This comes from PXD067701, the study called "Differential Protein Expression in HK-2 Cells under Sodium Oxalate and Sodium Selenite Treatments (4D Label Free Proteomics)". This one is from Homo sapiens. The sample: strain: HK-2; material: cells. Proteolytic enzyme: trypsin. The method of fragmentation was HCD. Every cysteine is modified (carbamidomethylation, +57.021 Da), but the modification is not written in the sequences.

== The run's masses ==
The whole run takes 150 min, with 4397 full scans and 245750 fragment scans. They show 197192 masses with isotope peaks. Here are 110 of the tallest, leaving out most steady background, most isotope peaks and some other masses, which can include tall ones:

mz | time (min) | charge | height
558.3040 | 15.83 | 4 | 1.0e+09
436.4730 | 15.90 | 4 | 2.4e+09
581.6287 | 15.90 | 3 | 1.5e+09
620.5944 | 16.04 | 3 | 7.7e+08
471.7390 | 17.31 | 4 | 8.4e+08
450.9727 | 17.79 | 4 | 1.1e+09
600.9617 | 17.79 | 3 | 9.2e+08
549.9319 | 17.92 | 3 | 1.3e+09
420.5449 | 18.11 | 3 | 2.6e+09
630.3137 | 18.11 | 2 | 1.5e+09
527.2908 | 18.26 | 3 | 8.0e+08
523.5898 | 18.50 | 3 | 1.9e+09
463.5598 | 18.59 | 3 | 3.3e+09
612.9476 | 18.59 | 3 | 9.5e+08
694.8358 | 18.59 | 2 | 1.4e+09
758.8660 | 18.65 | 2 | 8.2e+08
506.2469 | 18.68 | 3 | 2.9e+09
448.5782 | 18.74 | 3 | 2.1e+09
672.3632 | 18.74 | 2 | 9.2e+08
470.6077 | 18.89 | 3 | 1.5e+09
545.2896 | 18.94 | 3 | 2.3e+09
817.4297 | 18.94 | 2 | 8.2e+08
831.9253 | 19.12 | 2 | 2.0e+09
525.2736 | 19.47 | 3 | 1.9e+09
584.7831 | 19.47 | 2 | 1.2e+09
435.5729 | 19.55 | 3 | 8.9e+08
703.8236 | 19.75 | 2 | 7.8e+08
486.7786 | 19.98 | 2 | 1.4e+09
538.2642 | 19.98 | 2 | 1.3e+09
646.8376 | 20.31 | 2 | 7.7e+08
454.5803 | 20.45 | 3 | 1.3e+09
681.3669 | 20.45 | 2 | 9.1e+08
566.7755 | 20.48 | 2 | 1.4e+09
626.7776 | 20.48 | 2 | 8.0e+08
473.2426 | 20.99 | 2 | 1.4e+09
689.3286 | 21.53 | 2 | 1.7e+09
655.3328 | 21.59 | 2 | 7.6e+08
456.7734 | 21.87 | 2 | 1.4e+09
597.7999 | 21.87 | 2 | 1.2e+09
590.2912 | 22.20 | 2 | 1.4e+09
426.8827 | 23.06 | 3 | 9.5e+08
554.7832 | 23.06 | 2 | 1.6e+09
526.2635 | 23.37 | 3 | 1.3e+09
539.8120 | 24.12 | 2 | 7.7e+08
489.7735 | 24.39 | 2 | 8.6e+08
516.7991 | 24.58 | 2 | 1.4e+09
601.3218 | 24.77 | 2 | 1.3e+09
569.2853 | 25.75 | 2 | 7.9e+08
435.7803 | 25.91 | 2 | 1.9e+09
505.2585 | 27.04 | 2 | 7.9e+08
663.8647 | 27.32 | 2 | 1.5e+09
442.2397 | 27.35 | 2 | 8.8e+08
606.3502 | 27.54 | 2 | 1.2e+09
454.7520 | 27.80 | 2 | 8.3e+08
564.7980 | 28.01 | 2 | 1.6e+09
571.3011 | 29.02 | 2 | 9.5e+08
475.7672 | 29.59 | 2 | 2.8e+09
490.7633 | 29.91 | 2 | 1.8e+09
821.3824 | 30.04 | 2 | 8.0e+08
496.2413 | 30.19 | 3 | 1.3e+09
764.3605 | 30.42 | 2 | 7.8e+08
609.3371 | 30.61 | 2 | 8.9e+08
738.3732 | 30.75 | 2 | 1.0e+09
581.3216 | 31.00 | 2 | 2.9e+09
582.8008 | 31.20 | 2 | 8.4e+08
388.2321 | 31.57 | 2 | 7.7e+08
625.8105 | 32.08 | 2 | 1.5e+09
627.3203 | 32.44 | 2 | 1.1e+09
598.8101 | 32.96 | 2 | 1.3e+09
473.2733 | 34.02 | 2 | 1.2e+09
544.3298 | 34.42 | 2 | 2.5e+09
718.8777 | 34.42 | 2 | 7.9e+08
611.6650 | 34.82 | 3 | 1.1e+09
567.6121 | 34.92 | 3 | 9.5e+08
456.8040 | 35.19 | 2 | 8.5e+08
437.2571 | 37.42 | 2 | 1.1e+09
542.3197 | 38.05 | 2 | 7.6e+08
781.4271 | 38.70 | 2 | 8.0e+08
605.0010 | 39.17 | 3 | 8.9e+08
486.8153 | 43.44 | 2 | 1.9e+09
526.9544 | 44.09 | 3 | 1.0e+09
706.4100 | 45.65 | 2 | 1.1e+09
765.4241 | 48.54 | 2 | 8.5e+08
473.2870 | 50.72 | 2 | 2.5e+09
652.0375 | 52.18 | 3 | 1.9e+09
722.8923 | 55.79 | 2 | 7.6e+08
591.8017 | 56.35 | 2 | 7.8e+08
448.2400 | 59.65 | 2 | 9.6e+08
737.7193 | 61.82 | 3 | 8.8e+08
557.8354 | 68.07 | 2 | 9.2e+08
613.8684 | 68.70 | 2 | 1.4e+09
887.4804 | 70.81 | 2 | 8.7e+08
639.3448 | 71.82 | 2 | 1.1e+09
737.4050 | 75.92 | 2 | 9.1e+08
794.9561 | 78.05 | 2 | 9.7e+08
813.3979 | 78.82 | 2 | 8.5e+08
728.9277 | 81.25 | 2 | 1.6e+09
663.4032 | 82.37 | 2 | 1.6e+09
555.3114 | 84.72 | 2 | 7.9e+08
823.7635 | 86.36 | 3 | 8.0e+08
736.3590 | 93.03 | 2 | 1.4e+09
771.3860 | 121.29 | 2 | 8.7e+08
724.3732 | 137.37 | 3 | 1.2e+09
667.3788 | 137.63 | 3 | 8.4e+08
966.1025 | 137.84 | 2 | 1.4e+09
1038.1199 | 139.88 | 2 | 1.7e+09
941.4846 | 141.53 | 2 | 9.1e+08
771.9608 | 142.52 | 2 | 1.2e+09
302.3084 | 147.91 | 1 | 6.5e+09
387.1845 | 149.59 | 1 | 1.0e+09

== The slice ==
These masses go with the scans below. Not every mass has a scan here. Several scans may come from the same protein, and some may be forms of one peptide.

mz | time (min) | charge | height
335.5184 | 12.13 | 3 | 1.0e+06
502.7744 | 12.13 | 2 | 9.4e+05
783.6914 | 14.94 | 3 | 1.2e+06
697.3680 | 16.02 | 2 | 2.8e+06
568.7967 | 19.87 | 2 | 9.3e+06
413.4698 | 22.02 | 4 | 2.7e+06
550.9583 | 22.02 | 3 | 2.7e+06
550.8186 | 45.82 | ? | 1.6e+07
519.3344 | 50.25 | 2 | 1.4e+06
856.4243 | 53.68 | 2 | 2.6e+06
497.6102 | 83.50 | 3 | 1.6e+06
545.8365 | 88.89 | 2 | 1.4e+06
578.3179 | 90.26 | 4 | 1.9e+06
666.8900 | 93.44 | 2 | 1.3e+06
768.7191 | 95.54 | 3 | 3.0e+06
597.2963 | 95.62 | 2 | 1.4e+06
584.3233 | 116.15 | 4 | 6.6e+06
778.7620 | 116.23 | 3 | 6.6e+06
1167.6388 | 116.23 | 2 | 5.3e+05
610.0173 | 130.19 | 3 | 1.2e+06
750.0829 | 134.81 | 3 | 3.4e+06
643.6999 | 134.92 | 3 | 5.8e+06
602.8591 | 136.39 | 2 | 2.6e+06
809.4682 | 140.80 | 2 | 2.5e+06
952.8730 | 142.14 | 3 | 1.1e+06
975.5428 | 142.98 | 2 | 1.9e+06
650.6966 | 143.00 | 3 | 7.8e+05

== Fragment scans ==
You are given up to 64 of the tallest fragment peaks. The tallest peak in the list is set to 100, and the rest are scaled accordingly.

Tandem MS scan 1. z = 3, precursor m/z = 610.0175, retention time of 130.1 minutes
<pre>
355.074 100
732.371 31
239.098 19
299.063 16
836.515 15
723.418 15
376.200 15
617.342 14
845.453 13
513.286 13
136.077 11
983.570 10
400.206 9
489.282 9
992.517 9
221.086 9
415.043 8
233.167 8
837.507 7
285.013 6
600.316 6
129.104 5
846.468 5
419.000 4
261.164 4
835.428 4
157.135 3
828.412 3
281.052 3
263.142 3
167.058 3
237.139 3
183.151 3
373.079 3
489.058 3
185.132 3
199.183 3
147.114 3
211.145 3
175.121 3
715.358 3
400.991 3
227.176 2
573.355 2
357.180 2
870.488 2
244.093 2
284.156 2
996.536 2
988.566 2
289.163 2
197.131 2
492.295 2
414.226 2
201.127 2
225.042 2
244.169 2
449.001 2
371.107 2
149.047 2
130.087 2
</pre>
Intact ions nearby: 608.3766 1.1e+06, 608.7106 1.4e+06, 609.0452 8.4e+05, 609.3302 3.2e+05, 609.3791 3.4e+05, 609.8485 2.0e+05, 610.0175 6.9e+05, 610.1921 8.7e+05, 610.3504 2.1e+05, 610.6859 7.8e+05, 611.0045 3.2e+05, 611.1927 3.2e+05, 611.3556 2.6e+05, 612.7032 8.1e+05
Explained peaks:
y1 +R: 175.121
y2 +N: 289.163
y3 +S: 376.200
y4 +L: 489.282
y5 +Q: 617.342
y6 +D: 732.371
y7 +I: 845.453
y8 +F: 992.517
b2 +VH: 237.139
b3 +Y: 400.206
b4 +L: 513.286
b6 +PI: 723.418
b7 +L: 836.515
b8 +F: 983.570
b8^2: 492.295
y5-NH3: 600.316
y7-NH3: 828.412
y7-H2O^2: 414.226
int. IDQ: 357.180
Y immonium: 136.077
Proposed peptide: VHYLPILFIDQLSNR, probability 0.99

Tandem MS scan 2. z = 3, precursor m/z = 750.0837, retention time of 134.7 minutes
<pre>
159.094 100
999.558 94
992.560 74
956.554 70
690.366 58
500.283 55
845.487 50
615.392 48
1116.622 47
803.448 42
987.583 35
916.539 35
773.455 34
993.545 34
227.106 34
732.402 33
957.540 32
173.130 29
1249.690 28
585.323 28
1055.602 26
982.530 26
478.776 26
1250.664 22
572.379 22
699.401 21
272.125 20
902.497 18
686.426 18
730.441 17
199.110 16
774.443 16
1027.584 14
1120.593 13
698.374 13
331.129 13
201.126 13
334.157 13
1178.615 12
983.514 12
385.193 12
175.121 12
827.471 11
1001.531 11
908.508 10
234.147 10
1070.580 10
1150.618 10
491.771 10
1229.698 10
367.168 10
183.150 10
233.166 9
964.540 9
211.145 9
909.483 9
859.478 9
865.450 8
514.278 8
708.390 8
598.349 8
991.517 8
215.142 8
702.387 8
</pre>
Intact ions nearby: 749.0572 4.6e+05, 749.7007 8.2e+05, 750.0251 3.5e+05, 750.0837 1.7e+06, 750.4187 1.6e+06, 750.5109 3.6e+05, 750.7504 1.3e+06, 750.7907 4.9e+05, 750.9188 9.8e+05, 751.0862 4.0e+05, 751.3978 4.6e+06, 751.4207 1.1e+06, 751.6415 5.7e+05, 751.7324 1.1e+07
Explained peaks:
y2 +SK: 234.147
y5 +PLK(+43.01): 615.392
y6 +A: 686.426
y7 +S: 773.455
y8 +E: 902.497
y9 +P: 999.558
y9^2: 500.283
y10 +A: 1070.580
y12^2 +FW: 702.387
b5: 585.323
b6 +F: 732.402
b7 +I: 845.487
b8 +F: 992.560
b9 +W: 1178.615
b10 +A: 1249.690
y5-NH3: 598.349
y9-NH3: 982.530
y9-NH3^2: 491.771
b7-H2O: 827.471
int. PL-CO: 183.150
int. PE-CO: 199.110
int. PL: 211.145
int. PE: 227.106
int. FW: 334.157
W immonium: 159.094
Proposed peptide: KEDLVFIFWAPESAPLK(+43.01)SK, probability 0.80 or KEDLVFIFWAPESAPLKSK(+43.01), probability 0.05
Localization is not certain.

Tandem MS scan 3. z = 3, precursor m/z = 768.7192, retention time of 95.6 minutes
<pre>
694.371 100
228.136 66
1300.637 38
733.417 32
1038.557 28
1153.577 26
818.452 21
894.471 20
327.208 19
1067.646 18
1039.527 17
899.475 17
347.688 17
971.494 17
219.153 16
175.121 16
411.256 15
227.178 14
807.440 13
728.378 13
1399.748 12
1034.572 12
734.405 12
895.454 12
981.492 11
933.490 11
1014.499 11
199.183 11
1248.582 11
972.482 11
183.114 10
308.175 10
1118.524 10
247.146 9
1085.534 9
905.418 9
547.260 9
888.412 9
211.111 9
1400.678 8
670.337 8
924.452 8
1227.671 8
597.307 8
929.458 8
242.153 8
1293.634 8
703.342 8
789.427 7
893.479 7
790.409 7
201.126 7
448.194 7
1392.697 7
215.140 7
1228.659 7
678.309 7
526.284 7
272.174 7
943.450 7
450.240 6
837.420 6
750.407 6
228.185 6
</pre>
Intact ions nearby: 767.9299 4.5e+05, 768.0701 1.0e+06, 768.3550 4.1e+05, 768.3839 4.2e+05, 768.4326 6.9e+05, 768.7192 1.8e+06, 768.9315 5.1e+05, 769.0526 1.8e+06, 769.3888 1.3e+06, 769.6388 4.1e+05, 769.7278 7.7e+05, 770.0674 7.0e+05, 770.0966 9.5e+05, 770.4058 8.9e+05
Explained peaks:
y1 +R: 175.121
y3 +VH: 411.256
y4 +D: 526.284
y5 +A: 597.307
y6 +P: 694.371
y6^2: 347.688
y7 +L: 807.440
y8 +S: 894.471
y9 +S: 981.492
y10 +G: 1038.557
y11 +D: 1153.577
y12 +F: 1300.637
y16^2: 888.412
b2 +LN: 228.136
b3 +V: 327.208
b8: 905.418
y7-H2O: 789.427
y7-NH3: 790.409
b2-NH3: 211.111
b11-H2O: 1248.582
int. SL-H2O: 183.114
int. SL: 201.126
int. FV-CO: 219.153
int. FV: 247.146
Proposed peptide: LNVMADNFVFDGSSLPADVHR, probability 0.99

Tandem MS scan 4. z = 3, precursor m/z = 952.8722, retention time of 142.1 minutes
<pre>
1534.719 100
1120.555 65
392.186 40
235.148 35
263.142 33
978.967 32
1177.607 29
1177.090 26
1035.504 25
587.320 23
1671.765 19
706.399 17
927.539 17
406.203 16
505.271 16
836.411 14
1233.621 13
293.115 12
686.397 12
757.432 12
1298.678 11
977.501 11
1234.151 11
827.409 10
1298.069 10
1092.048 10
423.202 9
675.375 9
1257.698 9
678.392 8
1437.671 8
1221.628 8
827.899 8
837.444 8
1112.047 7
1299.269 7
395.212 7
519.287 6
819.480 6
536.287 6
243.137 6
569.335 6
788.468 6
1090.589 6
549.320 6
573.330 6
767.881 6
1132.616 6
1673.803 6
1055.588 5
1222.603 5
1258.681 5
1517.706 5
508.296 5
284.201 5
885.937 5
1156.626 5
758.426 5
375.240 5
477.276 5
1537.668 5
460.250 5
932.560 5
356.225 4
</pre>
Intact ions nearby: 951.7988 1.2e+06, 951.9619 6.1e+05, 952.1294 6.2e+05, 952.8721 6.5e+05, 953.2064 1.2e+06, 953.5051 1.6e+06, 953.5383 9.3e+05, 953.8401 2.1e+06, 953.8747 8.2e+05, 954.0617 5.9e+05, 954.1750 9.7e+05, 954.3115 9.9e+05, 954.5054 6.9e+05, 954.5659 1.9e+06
Explained peaks:
y3 +TVR: 375.240
y5 +PD: 587.320
y6 +V: 686.397
y7 +A: 757.432
y9 +GL: 927.539
y10 +Q: 1055.588
y11 +T: 1156.626
y12 +T: 1257.698
b10: 1132.616
y10-H2O^2: 519.287
Proposed peptide: LLQFLVDTAMPASVITTQGLAVPDTVR, probability 0.90
Probably mixed in: VYELLGLLGEVHPSEMINNAENLFR/3 at m/z 953.17, with b2 263.142, b3 392.186, b4 505.271, y4 549.320, b6 675.375, b7 788.468

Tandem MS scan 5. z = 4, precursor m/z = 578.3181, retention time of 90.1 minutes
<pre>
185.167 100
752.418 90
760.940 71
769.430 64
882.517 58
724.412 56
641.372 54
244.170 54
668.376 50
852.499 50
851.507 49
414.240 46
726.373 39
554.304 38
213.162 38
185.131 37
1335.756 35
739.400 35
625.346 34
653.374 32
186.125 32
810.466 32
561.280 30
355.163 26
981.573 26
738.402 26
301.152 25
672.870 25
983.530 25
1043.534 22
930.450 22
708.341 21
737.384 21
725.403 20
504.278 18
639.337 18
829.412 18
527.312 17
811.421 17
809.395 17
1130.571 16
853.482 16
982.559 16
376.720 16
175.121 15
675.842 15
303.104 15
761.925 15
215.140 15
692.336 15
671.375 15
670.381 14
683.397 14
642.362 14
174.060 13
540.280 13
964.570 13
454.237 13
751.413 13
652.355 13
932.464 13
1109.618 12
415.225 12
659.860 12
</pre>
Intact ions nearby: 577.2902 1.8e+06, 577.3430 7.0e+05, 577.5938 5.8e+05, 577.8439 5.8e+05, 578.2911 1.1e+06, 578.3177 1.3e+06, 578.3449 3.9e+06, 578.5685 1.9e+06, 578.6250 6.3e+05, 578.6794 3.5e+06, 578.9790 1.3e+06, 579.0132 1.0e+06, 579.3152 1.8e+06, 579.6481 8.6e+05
Explained peaks:
y1 +R: 175.121
y4 +N(+0.98)HL: 540.280
y5 +L: 653.374
y6 +A: 724.412
y7 +K: 852.499
b15^2: 829.412
y11-NH3^2: 668.376
Proposed peptide: SEVLAEESIVCLQKALN(+0.98)HLR, probability 0.30

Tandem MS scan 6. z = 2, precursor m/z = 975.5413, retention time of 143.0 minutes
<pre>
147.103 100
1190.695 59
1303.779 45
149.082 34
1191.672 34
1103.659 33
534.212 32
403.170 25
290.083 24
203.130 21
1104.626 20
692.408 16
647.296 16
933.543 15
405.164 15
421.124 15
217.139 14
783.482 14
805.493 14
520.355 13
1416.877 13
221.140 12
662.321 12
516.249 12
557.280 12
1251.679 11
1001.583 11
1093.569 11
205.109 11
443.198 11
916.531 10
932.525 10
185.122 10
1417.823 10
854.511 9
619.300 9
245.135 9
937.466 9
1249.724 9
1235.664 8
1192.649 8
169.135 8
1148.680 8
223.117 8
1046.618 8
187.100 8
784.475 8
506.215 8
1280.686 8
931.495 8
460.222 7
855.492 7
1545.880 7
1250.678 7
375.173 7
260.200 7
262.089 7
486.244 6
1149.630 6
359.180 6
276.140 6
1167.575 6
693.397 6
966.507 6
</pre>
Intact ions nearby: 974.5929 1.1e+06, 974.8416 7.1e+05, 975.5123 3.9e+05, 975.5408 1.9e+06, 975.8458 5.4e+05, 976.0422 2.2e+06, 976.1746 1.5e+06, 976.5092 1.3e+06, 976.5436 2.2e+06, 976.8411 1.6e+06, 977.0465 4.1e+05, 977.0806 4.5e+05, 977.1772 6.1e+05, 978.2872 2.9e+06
Explained peaks:
y2 +IK: 260.200
y4 +FL: 520.355
y6 +GD: 692.408
y7 +L: 805.493
y8 +Q: 933.543
y10 +GL: 1103.659
y11 +S: 1190.695
y12 +L: 1303.779
y13 +I: 1416.877
b2 +IM: 245.135
b3 +C: 405.164
b4 +E: 534.212
b5 +I: 647.296
y8-NH3: 916.531
a2: 217.139
a4: 506.215
a5: 619.300
int. CEI: 403.170
int. MCE: 421.124
Proposed peptide: IMCEILSGLQLGDFLIK, probability 0.99

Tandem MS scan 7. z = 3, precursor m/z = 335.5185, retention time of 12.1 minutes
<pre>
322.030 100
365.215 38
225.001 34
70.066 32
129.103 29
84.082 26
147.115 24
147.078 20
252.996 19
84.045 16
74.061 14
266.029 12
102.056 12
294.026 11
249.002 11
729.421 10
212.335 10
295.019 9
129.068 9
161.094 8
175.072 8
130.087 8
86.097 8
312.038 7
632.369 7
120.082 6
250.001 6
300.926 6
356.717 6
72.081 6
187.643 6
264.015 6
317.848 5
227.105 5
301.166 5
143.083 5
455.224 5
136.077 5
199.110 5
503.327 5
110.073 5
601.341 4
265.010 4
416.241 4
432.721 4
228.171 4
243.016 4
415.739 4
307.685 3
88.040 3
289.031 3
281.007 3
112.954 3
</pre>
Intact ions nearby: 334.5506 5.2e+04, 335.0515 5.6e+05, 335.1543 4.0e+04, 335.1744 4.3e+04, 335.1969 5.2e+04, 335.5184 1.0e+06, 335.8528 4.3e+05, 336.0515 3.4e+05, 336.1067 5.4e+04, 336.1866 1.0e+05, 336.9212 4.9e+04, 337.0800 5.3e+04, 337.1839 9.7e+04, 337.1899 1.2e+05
Explained peaks:
y1 +K: 147.115
y1^2: 74.061
y3^2 +VK: 187.643
y4 +E: 503.327
y5 +E: 632.369
y6 +P: 729.421
y6^2: 365.215
y7^2 +T: 415.739
b2 +SS: 175.072
y1-H2O: 129.103
y1-NH3: 130.087
y5-H2O^2: 307.685
a2: 147.078
P immonium: 70.066
V immonium: 72.081
E-H2O immonium: 84.045
K-NH3 immonium: 84.082
E immonium: 102.056
y7^2 13C: 416.241
Proposed peptide: SSTPEEVKK, probability 0.99

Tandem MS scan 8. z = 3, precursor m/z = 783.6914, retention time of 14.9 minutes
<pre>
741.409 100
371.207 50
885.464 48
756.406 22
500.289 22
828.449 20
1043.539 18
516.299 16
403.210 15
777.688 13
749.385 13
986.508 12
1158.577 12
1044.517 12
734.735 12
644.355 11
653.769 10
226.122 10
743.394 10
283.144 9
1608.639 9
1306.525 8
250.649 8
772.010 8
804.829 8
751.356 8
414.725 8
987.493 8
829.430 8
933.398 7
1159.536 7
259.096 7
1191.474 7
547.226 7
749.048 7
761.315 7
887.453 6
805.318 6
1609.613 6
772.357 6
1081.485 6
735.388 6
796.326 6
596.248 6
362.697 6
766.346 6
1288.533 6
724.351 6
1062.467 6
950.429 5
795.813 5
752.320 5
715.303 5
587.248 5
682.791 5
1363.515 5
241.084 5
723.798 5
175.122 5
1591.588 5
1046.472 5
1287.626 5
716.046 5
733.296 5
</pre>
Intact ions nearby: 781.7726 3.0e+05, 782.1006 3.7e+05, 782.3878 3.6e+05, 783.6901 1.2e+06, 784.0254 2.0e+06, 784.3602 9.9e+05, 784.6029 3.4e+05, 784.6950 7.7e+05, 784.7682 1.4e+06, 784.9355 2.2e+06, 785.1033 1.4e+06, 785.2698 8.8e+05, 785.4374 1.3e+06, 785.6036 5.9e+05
Explained peaks:
y1 +R: 175.122
y3 +NN: 403.210
y4 +L: 516.299
y5 +Q: 644.355
y6 +P: 741.409
y6^2: 371.207
y7 +S: 828.449
y7^2: 414.725
y8 +G: 885.464
y9 +T: 986.508
y10 +G: 1043.539
y11 +D: 1158.577
y12 +E: 1287.626
b5: 547.226
b8 +KEE: 933.398
b9 +E: 1062.467
b10 +E: 1191.474
b10^2: 596.248
b11 +D: 1306.525
b11^2: 653.769
b12 +G: 1363.515
b14^2 +TG: 761.315
b15 +S: 1608.639
b15^2: 804.829
y6-NH3^2: 362.697
y17-H2O^2: 950.429
b10-H2O^2: 587.248
b11-H2O: 1288.533
b13-H2O^2: 723.798
b14-H2O^2: 752.320
b15-NH3: 1591.588
b15-H2O^2: 795.813
b15-NH3^2: 796.326
precursor-H2O^3: 777.688
int. PQ: 226.122
int. EE-H2O: 241.084
int. EE: 259.096
Proposed peptide: GMKDDKEEEEDGTGSPQLNNR, probability 0.99

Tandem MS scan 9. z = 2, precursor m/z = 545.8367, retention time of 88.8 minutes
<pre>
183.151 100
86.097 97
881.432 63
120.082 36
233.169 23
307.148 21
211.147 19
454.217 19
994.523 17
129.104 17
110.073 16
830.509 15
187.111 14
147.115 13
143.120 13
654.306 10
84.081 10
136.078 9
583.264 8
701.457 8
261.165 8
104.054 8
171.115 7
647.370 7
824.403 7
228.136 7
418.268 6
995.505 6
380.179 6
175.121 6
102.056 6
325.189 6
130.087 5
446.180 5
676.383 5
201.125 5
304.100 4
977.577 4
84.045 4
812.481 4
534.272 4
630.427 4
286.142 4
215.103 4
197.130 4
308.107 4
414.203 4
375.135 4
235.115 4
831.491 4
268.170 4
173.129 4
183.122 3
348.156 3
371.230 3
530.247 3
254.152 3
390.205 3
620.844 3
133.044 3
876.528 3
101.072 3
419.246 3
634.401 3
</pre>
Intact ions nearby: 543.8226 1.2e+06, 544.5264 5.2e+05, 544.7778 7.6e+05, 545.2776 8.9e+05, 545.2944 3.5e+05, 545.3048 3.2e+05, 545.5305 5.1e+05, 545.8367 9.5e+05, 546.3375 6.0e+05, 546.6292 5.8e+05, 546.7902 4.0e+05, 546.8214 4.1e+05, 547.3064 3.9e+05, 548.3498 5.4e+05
Explained peaks:
y1 +K: 147.115
y4 +GTL: 418.268
y6 +LV: 630.427
y7 +A: 701.457
y8 +E: 830.509
y9 +F: 977.577
b2 +LF: 261.165
b3 +E: 390.205
y1-H2O: 129.104
y1-NH3: 130.087
y8-H2O: 812.481
a2: 233.169
E-H2O immonium: 84.045
K-NH3 immonium: 84.081
L/I immonium: 86.097
E immonium: 102.056
F immonium: 120.082
Proposed peptide: LFEALVGTLK, probability 0.85

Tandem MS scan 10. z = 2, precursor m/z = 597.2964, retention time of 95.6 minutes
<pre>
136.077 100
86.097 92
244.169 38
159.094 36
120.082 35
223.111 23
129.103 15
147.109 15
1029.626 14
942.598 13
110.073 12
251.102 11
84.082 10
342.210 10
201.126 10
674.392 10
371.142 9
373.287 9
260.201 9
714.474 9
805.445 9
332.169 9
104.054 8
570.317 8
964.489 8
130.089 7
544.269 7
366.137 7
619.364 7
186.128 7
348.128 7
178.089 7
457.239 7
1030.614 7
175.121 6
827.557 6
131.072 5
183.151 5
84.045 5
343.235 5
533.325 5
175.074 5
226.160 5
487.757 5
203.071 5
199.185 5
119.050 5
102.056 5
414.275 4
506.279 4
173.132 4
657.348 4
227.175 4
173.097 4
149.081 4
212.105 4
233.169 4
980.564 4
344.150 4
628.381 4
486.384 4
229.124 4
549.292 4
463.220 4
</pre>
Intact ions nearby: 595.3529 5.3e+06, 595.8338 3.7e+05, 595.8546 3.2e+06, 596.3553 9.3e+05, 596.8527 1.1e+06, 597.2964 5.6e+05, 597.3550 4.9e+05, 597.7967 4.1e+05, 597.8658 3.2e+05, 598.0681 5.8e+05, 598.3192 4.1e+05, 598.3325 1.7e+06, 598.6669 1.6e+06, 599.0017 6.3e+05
Explained peaks:
y2 +PK: 244.169
y3 +V: 343.235
y6 +SIM: 674.392
y7 +M: 805.445
y1-H2O: 129.103
a2: 175.074
K-NH3 immonium: 84.082
L/I immonium: 86.097
M immonium: 104.054
W immonium: 159.094
Proposed peptide: DSWMSIMVPK, probability 0.65

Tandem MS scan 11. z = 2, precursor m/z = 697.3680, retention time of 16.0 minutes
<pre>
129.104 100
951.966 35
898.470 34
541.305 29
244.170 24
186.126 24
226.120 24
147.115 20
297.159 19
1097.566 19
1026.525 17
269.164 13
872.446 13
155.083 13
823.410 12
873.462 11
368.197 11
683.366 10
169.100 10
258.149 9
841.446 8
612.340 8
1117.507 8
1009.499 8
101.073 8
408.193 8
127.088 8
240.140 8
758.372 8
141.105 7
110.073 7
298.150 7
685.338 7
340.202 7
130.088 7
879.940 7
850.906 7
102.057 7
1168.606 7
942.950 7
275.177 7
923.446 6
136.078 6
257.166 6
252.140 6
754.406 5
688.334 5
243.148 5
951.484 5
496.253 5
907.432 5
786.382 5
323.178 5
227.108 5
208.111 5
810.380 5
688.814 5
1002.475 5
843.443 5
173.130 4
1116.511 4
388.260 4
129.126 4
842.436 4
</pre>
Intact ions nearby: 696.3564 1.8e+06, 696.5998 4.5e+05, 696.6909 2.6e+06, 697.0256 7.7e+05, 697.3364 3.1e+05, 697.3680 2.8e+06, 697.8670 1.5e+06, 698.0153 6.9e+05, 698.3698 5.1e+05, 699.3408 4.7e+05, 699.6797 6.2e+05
Explained peaks:
y1 +K: 147.115
y2 +P: 244.170
y5 +PAE: 541.305
y6 +A: 612.340
y7 +A: 683.366
y8 +A: 754.406
y9 +S: 841.446
y10 +G: 898.470
y11 +Q: 1026.525
y12 +A: 1097.566
y13 +A: 1168.606
b2 +GP: 155.083
b3 +A: 226.120
b4 +A: 297.159
b5 +A: 368.197
b6 +Q: 496.253
y1-H2O: 129.104
y1-NH3: 130.088
y11-NH3: 1009.499
b3-H2O: 208.111
a2: 127.088
a4: 269.164
a5: 340.202
Q immonium: 101.073
E immonium: 102.057
Proposed peptide: GPAAAQGSAAAPAEPK, probability 0.99
Probably mixed in: GKGSLGSQGAKDEPEEELQK/3 at m/z 696.36, with b2 186.126, b3 243.148, y3 388.260, b10 843.443, y7 872.446, y9 1116.511

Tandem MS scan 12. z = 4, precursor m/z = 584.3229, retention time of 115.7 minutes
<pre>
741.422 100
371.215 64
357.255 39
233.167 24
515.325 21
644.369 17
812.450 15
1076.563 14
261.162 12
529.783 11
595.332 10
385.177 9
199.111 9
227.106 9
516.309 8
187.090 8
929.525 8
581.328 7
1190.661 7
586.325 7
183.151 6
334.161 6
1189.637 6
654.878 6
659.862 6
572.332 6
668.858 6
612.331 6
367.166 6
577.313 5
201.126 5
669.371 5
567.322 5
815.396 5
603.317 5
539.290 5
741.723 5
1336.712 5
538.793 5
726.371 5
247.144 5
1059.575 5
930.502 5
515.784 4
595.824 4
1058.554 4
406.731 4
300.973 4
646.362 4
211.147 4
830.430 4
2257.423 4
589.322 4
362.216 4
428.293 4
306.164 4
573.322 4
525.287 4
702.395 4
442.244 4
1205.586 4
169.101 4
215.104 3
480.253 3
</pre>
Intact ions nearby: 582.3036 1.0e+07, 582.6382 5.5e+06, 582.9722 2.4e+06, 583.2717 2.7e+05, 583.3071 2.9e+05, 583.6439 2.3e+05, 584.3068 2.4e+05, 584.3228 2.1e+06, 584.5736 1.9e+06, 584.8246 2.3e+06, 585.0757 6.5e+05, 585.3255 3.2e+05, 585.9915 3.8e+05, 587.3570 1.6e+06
Explained peaks:
y3 +PLK: 357.255
y4 +A: 428.293
y5 +S: 515.325
y6 +E: 644.369
y7 +P: 741.422
y7^2: 371.215
y8 +A: 812.450
y8^2: 406.731
y18^2: 1059.575
b7: 830.430
b9 +VF: 1076.563
b9^2: 538.793
b10 +I: 1189.637
b10^2: 595.332
b11 +F: 1336.712
b11^2: 668.858
b9-H2O: 1058.554
b9-H2O^2: 529.783
b10-H2O^2: 586.325
b11-H2O^2: 659.862
int. PL-CO: 183.151
int. PE-CO: 199.111
int. PL: 211.147
int. PE: 227.106
int. FI-CO: 233.167
int. VF: 247.144
int. FI: 261.162
int. APES: 385.177
b9^2 13C: 539.290
Proposed peptide: ESKKEDLVFIFWAPESAPLK, probability 0.99

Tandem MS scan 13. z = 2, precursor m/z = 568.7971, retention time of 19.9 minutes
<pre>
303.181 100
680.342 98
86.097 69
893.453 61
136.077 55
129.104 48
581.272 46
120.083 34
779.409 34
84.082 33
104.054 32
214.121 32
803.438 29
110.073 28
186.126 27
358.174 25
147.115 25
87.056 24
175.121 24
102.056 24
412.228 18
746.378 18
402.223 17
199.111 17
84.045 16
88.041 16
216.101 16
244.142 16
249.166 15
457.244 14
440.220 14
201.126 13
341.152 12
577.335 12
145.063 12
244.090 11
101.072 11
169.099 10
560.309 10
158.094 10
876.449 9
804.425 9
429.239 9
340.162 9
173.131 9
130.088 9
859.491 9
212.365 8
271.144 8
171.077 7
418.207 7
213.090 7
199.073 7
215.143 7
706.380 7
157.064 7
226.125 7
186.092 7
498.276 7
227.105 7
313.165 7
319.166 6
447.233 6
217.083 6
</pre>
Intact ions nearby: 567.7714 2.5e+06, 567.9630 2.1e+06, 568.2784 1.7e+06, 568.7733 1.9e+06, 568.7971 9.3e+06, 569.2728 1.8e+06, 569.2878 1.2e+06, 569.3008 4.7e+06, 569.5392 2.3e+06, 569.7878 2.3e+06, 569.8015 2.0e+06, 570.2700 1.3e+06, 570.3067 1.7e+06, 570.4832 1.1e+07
Explained peaks:
y1 +R: 175.121
y2 +Q: 303.181
y3 +D: 418.207
y4 +Y: 581.272
y5 +V: 680.342
y6 +V: 779.409
y7 +N: 893.453
y7^2: 447.233
b2 +SG: 145.063
b4 +VN: 358.174
b5 +V: 457.244
y1-NH3: 158.094
b3-H2O: 226.125
b4-H2O: 340.162
b4-NH3: 341.152
b5-NH3: 440.220
int. VN-CO: 186.126
int. VN: 214.121
int. GVN: 271.144
Q-NH3 immonium: 84.045
N immonium: 87.056
D immonium: 88.041
Q immonium: 101.072
Y immonium: 136.077
Proposed peptide: SGVNVVYDQR, probability 0.99

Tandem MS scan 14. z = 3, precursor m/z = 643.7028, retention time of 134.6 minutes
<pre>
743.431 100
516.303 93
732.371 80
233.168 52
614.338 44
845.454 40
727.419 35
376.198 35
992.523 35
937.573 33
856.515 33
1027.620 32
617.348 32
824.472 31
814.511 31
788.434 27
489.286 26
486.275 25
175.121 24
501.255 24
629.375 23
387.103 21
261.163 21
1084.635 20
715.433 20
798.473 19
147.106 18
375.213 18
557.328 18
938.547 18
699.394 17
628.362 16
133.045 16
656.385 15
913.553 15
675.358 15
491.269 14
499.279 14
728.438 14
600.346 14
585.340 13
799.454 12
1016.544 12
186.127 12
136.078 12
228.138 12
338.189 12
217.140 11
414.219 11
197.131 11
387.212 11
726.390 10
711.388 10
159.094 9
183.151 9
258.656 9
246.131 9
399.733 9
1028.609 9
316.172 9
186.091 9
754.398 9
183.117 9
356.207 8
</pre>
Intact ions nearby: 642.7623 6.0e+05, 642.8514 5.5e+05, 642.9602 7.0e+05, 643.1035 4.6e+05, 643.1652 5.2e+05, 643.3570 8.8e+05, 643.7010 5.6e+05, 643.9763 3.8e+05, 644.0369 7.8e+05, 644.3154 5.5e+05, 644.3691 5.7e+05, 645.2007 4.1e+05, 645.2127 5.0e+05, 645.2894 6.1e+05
Against scan 1, the neutral mass is about 101.06 Da heavier. Recurring here: scan 1's y1, y3, y4, y5, y6, y7 and y8. Shifted by that mass: scan 1's b2 to 338.189 (b3 here), b3 to 501.255 (b4 here), b4 to 614.338 (b5 here), b6 to 824.472 (b7 here), b7 to 937.573 (b8 here).
Explained peaks:
y1 +R: 175.121
y3 +SN: 376.198
y4 +L: 489.286
y5 +Q: 617.348
y6 +D: 732.371
y7 +I: 845.454
y8 +F: 992.523
b3 +TVH: 338.189
b4 +Y: 501.255
b5 +L: 614.338
b6 +P: 711.388
b6^2: 356.207
b7 +I: 824.472
b8 +L: 937.573
b9 +F: 1084.635
y7-H2O^2: 414.219
b2-H2O: 183.117
Y immonium: 136.078
Proposed peptide: TVHYLPILFIDQLSNR, probability 0.99

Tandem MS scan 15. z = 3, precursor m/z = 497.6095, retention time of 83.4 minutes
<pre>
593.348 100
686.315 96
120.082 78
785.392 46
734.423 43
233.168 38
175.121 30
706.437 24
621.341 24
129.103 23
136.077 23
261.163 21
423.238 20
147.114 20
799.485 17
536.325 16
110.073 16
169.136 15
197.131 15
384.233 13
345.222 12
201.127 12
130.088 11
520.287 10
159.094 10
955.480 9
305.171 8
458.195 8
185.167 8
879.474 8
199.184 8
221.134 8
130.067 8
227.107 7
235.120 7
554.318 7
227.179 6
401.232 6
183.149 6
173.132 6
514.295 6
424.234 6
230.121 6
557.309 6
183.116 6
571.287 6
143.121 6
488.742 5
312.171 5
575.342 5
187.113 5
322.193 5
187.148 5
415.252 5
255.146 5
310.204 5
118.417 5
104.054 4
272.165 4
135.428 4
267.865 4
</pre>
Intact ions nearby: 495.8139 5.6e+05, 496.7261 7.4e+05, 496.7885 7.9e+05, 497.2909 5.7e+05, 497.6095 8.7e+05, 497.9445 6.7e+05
Explained peaks:
y1 +R: 175.121
y2 +F: 322.193
y3 +T: 423.238
y4 +L: 536.325
y5 +G: 593.348
y6 +L: 706.437
b4: 458.195
b5 +L: 571.287
b6 +D: 686.315
b7 +V: 785.392
b9 +LG: 955.480
y5-H2O: 575.342
int. GLT: 272.165
F immonium: 120.082
Proposed peptide: GREDLDVLGLTFR, probability 0.99

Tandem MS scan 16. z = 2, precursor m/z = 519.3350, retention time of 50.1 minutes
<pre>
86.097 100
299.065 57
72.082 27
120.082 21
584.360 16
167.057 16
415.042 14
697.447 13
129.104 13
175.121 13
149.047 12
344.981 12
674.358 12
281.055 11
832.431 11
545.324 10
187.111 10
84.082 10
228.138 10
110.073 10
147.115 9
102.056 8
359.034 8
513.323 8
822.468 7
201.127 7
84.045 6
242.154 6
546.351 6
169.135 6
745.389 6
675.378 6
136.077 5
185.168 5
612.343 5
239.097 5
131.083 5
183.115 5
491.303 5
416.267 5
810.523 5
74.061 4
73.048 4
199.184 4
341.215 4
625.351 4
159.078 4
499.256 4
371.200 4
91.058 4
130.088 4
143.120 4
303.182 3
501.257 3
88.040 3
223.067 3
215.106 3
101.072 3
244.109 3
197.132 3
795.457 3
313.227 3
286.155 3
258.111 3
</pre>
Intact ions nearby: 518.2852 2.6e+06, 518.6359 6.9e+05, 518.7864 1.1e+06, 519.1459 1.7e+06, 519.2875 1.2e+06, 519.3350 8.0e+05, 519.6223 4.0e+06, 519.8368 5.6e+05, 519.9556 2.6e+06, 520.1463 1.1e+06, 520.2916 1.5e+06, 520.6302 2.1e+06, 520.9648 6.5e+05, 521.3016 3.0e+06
Explained peaks:
y1 +R: 175.121
y2 +Q: 303.182
y3 +L: 416.267
y4 +P: 513.323
y5 +A: 584.360
y6 +L: 697.447
y7 +I: 810.523
b3 +AGV: 228.138
y2-NH3: 286.155
a2: 101.072
V immonium: 72.082
Q-NH3 immonium: 84.045
L/I immonium: 86.097
Proposed peptide: AGVILAPLQR, probability 0.99

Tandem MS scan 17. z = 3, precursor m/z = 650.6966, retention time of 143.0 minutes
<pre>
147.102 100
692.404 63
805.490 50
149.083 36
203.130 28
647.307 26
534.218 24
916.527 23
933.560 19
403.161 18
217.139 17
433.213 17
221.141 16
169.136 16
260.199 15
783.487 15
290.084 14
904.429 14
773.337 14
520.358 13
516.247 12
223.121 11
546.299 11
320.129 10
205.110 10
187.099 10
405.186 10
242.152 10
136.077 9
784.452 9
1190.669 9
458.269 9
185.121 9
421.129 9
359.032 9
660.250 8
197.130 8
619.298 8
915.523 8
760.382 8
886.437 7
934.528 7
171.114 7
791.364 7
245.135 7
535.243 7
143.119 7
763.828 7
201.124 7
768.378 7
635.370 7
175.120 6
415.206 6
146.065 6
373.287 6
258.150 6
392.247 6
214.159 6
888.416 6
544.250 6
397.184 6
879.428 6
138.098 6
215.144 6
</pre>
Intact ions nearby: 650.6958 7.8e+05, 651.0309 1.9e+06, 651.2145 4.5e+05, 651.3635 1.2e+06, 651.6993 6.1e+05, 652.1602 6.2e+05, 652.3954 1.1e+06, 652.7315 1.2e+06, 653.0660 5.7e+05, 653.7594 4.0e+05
The same neutral mass as scan 6, at another charge and at about the same time. Shared peaks include scan 6's b4, b5, y2, y4, y6, y7, y8 and y11.
Explained peaks:
y2 +IK: 260.199
y3 +L: 373.287
y4 +F: 520.358
y5 +D: 635.370
y6 +G: 692.404
y7 +L: 805.490
y8 +Q: 933.560
y11 +SGL: 1190.669
b2 +IM: 245.135
b4 +CE: 534.218
b5 +I: 647.307
b6 +L: 760.382
b8 +SG: 904.429
y8-H2O: 915.523
y8-NH3: 916.527
y8-H2O^2: 458.269
b8-H2O: 886.437
a2: 217.139
a5: 619.298
int. LSG: 258.150
int. GDF: 320.129
int. MCE: 421.129
int. LGDF: 433.213
Proposed peptide: IMCEILSGLQLGDFLIK, probability 0.99

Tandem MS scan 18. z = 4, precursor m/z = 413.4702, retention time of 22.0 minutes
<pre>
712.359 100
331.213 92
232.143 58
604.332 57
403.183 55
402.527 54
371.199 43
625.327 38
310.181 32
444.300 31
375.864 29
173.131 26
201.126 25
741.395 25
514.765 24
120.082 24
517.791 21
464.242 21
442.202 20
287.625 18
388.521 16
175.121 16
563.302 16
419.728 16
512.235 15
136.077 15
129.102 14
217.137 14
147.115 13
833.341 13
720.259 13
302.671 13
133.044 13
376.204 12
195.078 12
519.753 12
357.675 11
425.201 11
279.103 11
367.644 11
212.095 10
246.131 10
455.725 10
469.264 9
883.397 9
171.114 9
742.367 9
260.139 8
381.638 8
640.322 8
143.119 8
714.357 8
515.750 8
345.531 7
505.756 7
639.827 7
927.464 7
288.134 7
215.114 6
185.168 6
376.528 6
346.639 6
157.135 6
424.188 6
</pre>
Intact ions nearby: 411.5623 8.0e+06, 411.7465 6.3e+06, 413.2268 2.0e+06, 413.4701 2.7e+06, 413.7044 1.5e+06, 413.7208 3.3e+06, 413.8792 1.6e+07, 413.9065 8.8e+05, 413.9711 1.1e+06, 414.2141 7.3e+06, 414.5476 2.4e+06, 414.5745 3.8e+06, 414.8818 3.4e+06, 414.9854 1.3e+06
Explained peaks:
y1 +R: 175.121
y6^2: 419.728
y7^2 +V: 469.264
y8^2 +P: 517.791
y8^3: 345.531
y10^2 +DE: 639.827
Proposed peptide: TSALDEPVSHWRPR, probability 0.85

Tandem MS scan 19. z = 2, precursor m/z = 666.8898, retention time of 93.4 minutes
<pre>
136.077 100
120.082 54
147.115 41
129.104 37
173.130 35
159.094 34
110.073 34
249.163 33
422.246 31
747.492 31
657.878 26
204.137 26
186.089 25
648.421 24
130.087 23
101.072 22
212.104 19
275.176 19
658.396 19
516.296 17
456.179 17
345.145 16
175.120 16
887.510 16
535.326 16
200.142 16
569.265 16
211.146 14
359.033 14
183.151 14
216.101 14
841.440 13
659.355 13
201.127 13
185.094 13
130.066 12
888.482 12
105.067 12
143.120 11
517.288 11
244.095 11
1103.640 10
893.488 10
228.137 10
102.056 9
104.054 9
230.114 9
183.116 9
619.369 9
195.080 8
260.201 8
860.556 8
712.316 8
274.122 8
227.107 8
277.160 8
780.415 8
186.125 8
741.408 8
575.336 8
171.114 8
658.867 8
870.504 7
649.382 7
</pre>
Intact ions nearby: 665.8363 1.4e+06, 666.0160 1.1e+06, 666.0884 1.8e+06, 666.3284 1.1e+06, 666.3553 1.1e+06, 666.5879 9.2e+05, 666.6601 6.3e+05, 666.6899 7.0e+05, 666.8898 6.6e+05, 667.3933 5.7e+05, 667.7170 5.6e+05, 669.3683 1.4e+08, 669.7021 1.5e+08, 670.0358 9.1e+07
Explained peaks:
y1 +K: 147.115
y2 +G: 204.137
y3 +A: 275.176
y4 +F: 422.246
y5 +I: 535.326
y6 +L: 648.421
y7 +V: 747.492
y8 +L: 860.556
y10 +DQ: 1103.640
b2 +QT: 230.114
b3 +D: 345.145
y1-H2O: 129.104
y1-NH3: 130.087
y2-H2O: 186.125
b2-H2O: 212.104
b4-NH3: 456.179
b5-NH3: 569.265
b7-H2O: 780.415
a1: 101.072
precursor-H2O^2: 657.878
F immonium: 120.082
Proposed peptide: QTDQLVLIFAGK, probability 0.99

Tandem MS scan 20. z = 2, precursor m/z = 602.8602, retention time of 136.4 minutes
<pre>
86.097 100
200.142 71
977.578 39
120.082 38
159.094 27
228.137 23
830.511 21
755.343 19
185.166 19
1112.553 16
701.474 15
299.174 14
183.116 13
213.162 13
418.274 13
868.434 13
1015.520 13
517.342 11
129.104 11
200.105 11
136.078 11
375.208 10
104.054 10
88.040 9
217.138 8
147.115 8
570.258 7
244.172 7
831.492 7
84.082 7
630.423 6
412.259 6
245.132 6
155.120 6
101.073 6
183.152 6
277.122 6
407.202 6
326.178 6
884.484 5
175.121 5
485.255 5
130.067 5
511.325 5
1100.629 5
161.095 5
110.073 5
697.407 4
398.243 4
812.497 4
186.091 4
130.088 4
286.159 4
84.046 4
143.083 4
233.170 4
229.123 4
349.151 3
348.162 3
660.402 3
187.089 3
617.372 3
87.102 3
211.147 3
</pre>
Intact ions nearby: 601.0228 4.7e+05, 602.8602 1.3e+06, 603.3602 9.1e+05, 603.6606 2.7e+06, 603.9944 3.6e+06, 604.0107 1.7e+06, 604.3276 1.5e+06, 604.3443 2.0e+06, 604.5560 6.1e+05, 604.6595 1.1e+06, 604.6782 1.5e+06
Relative to scan 9, this peptide measures about 114.05 Da heavier. The peaks in common include scan 9's y1, y4, y6, y8 and y9. Shifted by that mass: scan 9's b2 to 375.208 (b3 here).
Explained peaks:
y1 +K: 147.115
y4 +GTL: 418.274
y5 +V: 517.342
y6 +L: 630.423
y8 +EA: 830.511
y9 +F: 977.578
b2 +NL: 228.137
b3 +F: 375.208
y1-H2O: 129.104
y1-NH3: 130.088
y8-H2O: 812.497
a2: 200.142
int. LV-CO: 185.166
int. LV: 213.162
int. FE: 277.122
int. FEA: 348.162
E-H2O immonium: 84.046
K-NH3 immonium: 84.082
L/I immonium: 86.097
F immonium: 120.082
L/I immonium 13C: 87.102
Proposed peptide: NLFEALVGTLK, probability 0.99

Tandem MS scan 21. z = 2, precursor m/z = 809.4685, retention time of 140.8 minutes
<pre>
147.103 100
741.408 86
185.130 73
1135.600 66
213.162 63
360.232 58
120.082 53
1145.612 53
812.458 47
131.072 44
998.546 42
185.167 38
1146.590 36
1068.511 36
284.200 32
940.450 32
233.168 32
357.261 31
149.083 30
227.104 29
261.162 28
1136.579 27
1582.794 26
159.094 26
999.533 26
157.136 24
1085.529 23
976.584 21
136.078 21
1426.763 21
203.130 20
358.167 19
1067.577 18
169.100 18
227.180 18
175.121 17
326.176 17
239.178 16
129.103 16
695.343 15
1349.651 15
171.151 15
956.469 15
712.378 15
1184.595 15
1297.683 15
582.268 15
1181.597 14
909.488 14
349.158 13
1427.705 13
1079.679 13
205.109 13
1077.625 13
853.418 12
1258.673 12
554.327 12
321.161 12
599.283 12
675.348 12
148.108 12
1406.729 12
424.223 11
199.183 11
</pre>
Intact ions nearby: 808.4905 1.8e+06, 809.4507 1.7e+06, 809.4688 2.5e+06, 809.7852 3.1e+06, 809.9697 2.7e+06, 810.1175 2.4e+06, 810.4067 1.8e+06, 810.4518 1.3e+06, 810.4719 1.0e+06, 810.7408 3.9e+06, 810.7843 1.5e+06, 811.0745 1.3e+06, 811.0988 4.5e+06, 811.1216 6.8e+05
Explained peaks:
y8: 812.458
y9 +W: 998.546
y10 +F: 1145.612
b2 +LV: 213.162
b3 +F: 360.232
y1-H2O: 129.103
a2: 185.167
F immonium: 120.082
W immonium: 159.094
Proposed peptide: LVFIFWAPESAPLK, probability 0.90

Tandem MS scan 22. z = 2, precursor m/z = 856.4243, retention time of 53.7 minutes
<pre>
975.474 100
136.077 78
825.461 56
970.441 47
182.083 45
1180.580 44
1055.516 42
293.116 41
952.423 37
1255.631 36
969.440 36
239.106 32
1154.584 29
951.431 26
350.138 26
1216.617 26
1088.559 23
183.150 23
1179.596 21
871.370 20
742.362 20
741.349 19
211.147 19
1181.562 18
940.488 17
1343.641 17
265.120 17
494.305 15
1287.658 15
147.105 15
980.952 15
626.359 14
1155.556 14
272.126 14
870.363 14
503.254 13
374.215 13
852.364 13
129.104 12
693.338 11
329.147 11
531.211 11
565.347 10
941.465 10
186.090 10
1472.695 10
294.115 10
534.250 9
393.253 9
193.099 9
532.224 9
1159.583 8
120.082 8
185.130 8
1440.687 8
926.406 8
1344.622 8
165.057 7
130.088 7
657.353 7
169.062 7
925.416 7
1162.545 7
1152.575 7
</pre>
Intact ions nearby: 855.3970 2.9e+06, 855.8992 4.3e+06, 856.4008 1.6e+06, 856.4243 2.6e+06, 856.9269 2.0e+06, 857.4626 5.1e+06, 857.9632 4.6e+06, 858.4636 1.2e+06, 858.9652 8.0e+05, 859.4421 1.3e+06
Explained peaks:
y3 +FVK: 393.253
y4 +T: 494.305
y5 +A: 565.347
y7 +PY: 825.461
y8 +D: 940.488
y9 +D: 1055.516
y10 +V: 1154.584
y11 +T: 1255.631
b3 +GDV: 272.126
b4 +G: 329.147
y1-H2O: 129.104
y1-NH3: 130.088
b9-NH3: 870.363
F immonium: 120.082
Y immonium: 136.077
Proposed peptide: GDVGQTVDDPYATFVK, probability 0.99

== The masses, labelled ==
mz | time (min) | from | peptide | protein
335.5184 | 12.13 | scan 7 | SSTPEEVKK | CFL1
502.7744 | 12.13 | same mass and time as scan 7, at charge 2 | SSTPEEVKK | CFL1
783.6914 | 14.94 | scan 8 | GMKDDKEEEEDGTGSPQLNNR | ARRB1
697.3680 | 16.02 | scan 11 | GPAAAQGSAAAPAEPK | UBQLN2
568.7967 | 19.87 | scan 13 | SGVNVVYDQR | TRA2A
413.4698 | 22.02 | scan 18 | TSALDEPVSHWRPR | CLPTM1L
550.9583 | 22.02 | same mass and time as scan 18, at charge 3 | TSALDEPVSHWRPR | CLPTM1L
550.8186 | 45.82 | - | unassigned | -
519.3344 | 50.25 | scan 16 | AGVILAPLQR | NMNAT1
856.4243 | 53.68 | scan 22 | GDVGQTVDDPYATFVK | CFL1
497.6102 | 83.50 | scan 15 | GREDLDVLGLTFR | ARRB1
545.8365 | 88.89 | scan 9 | LFEALVGTLK | ABRACL
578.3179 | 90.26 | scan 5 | SEVLAEESIVCLQKALN(+0.98)HLR (only a guess) | PRC1, if the peptide is right
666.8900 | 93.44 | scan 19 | QTDQLVLIFAGK | UBQLN2
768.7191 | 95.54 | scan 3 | LNVMADNFVFDGSSLPADVHR | CLPTM1L
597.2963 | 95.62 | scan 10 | DSWMSIMVPK (uncertain) | SERPINE2, if the peptide is right
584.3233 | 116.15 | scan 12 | ESKKEDLVFIFWAPESAPLK | CFL1 (or a close relative)
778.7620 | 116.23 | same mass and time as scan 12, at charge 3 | ESKKEDLVFIFWAPESAPLK | CFL1 (or a close relative)
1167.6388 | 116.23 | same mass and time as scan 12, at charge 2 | ESKKEDLVFIFWAPESAPLK | CFL1 (or a close relative)
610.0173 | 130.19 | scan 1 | VHYLPILFIDQLSNR | CLPTM1L
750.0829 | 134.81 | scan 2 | KEDLVFIFWAPESAPLK(+43.01)SK (site uncertain) | CFL1 (or a close relative)
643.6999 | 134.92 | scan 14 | TVHYLPILFIDQLSNR | CLPTM1L
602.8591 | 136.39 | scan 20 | NLFEALVGTLK | ABRACL
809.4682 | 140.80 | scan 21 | LVFIFWAPESAPLK | CFL1 (or a close relative)
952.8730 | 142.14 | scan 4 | LLQFLVDTAMPASVITTQGLAVPDTVR | INTS5
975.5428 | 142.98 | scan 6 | IMCEILSGLQLGDFLIK | HARS2
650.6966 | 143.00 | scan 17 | IMCEILSGLQLGDFLIK | HARS2

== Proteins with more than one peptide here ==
- Scans 1, 3, 14 and 18: 4 peptides of Lipid scramblase CLPTM1L (CLPTM1L, Q96KA5). These scans cover residues 160-173, 176-196 and 206-221 of its 538 residues.
- Scans 2, 7, 12, 21 and 22: 5 peptides of Cofilin-1 (CFL1, P23528). These scans cover residues 23-31, 58-73 and 93-114 of its 166 residues. 3 of the peptides could also come from a close relative.
- Scans 8 and 15: 2 peptides of Beta-arrestin-1 (ARRB1, P49407). These scans cover residues 64-76 and 398-418 of its 418 residues.
- Scans 9 and 20: 2 peptides of Costars family protein ABRACL (ABRACL, Q9P1F3). These scans cover residues 41-51 of its 81 residues.
- Scans 11 and 19: 2 peptides of Ubiquilin-2 (UBQLN2, Q9UHD9). These scans cover residues 16-31 and 68-79 of its 624 residues.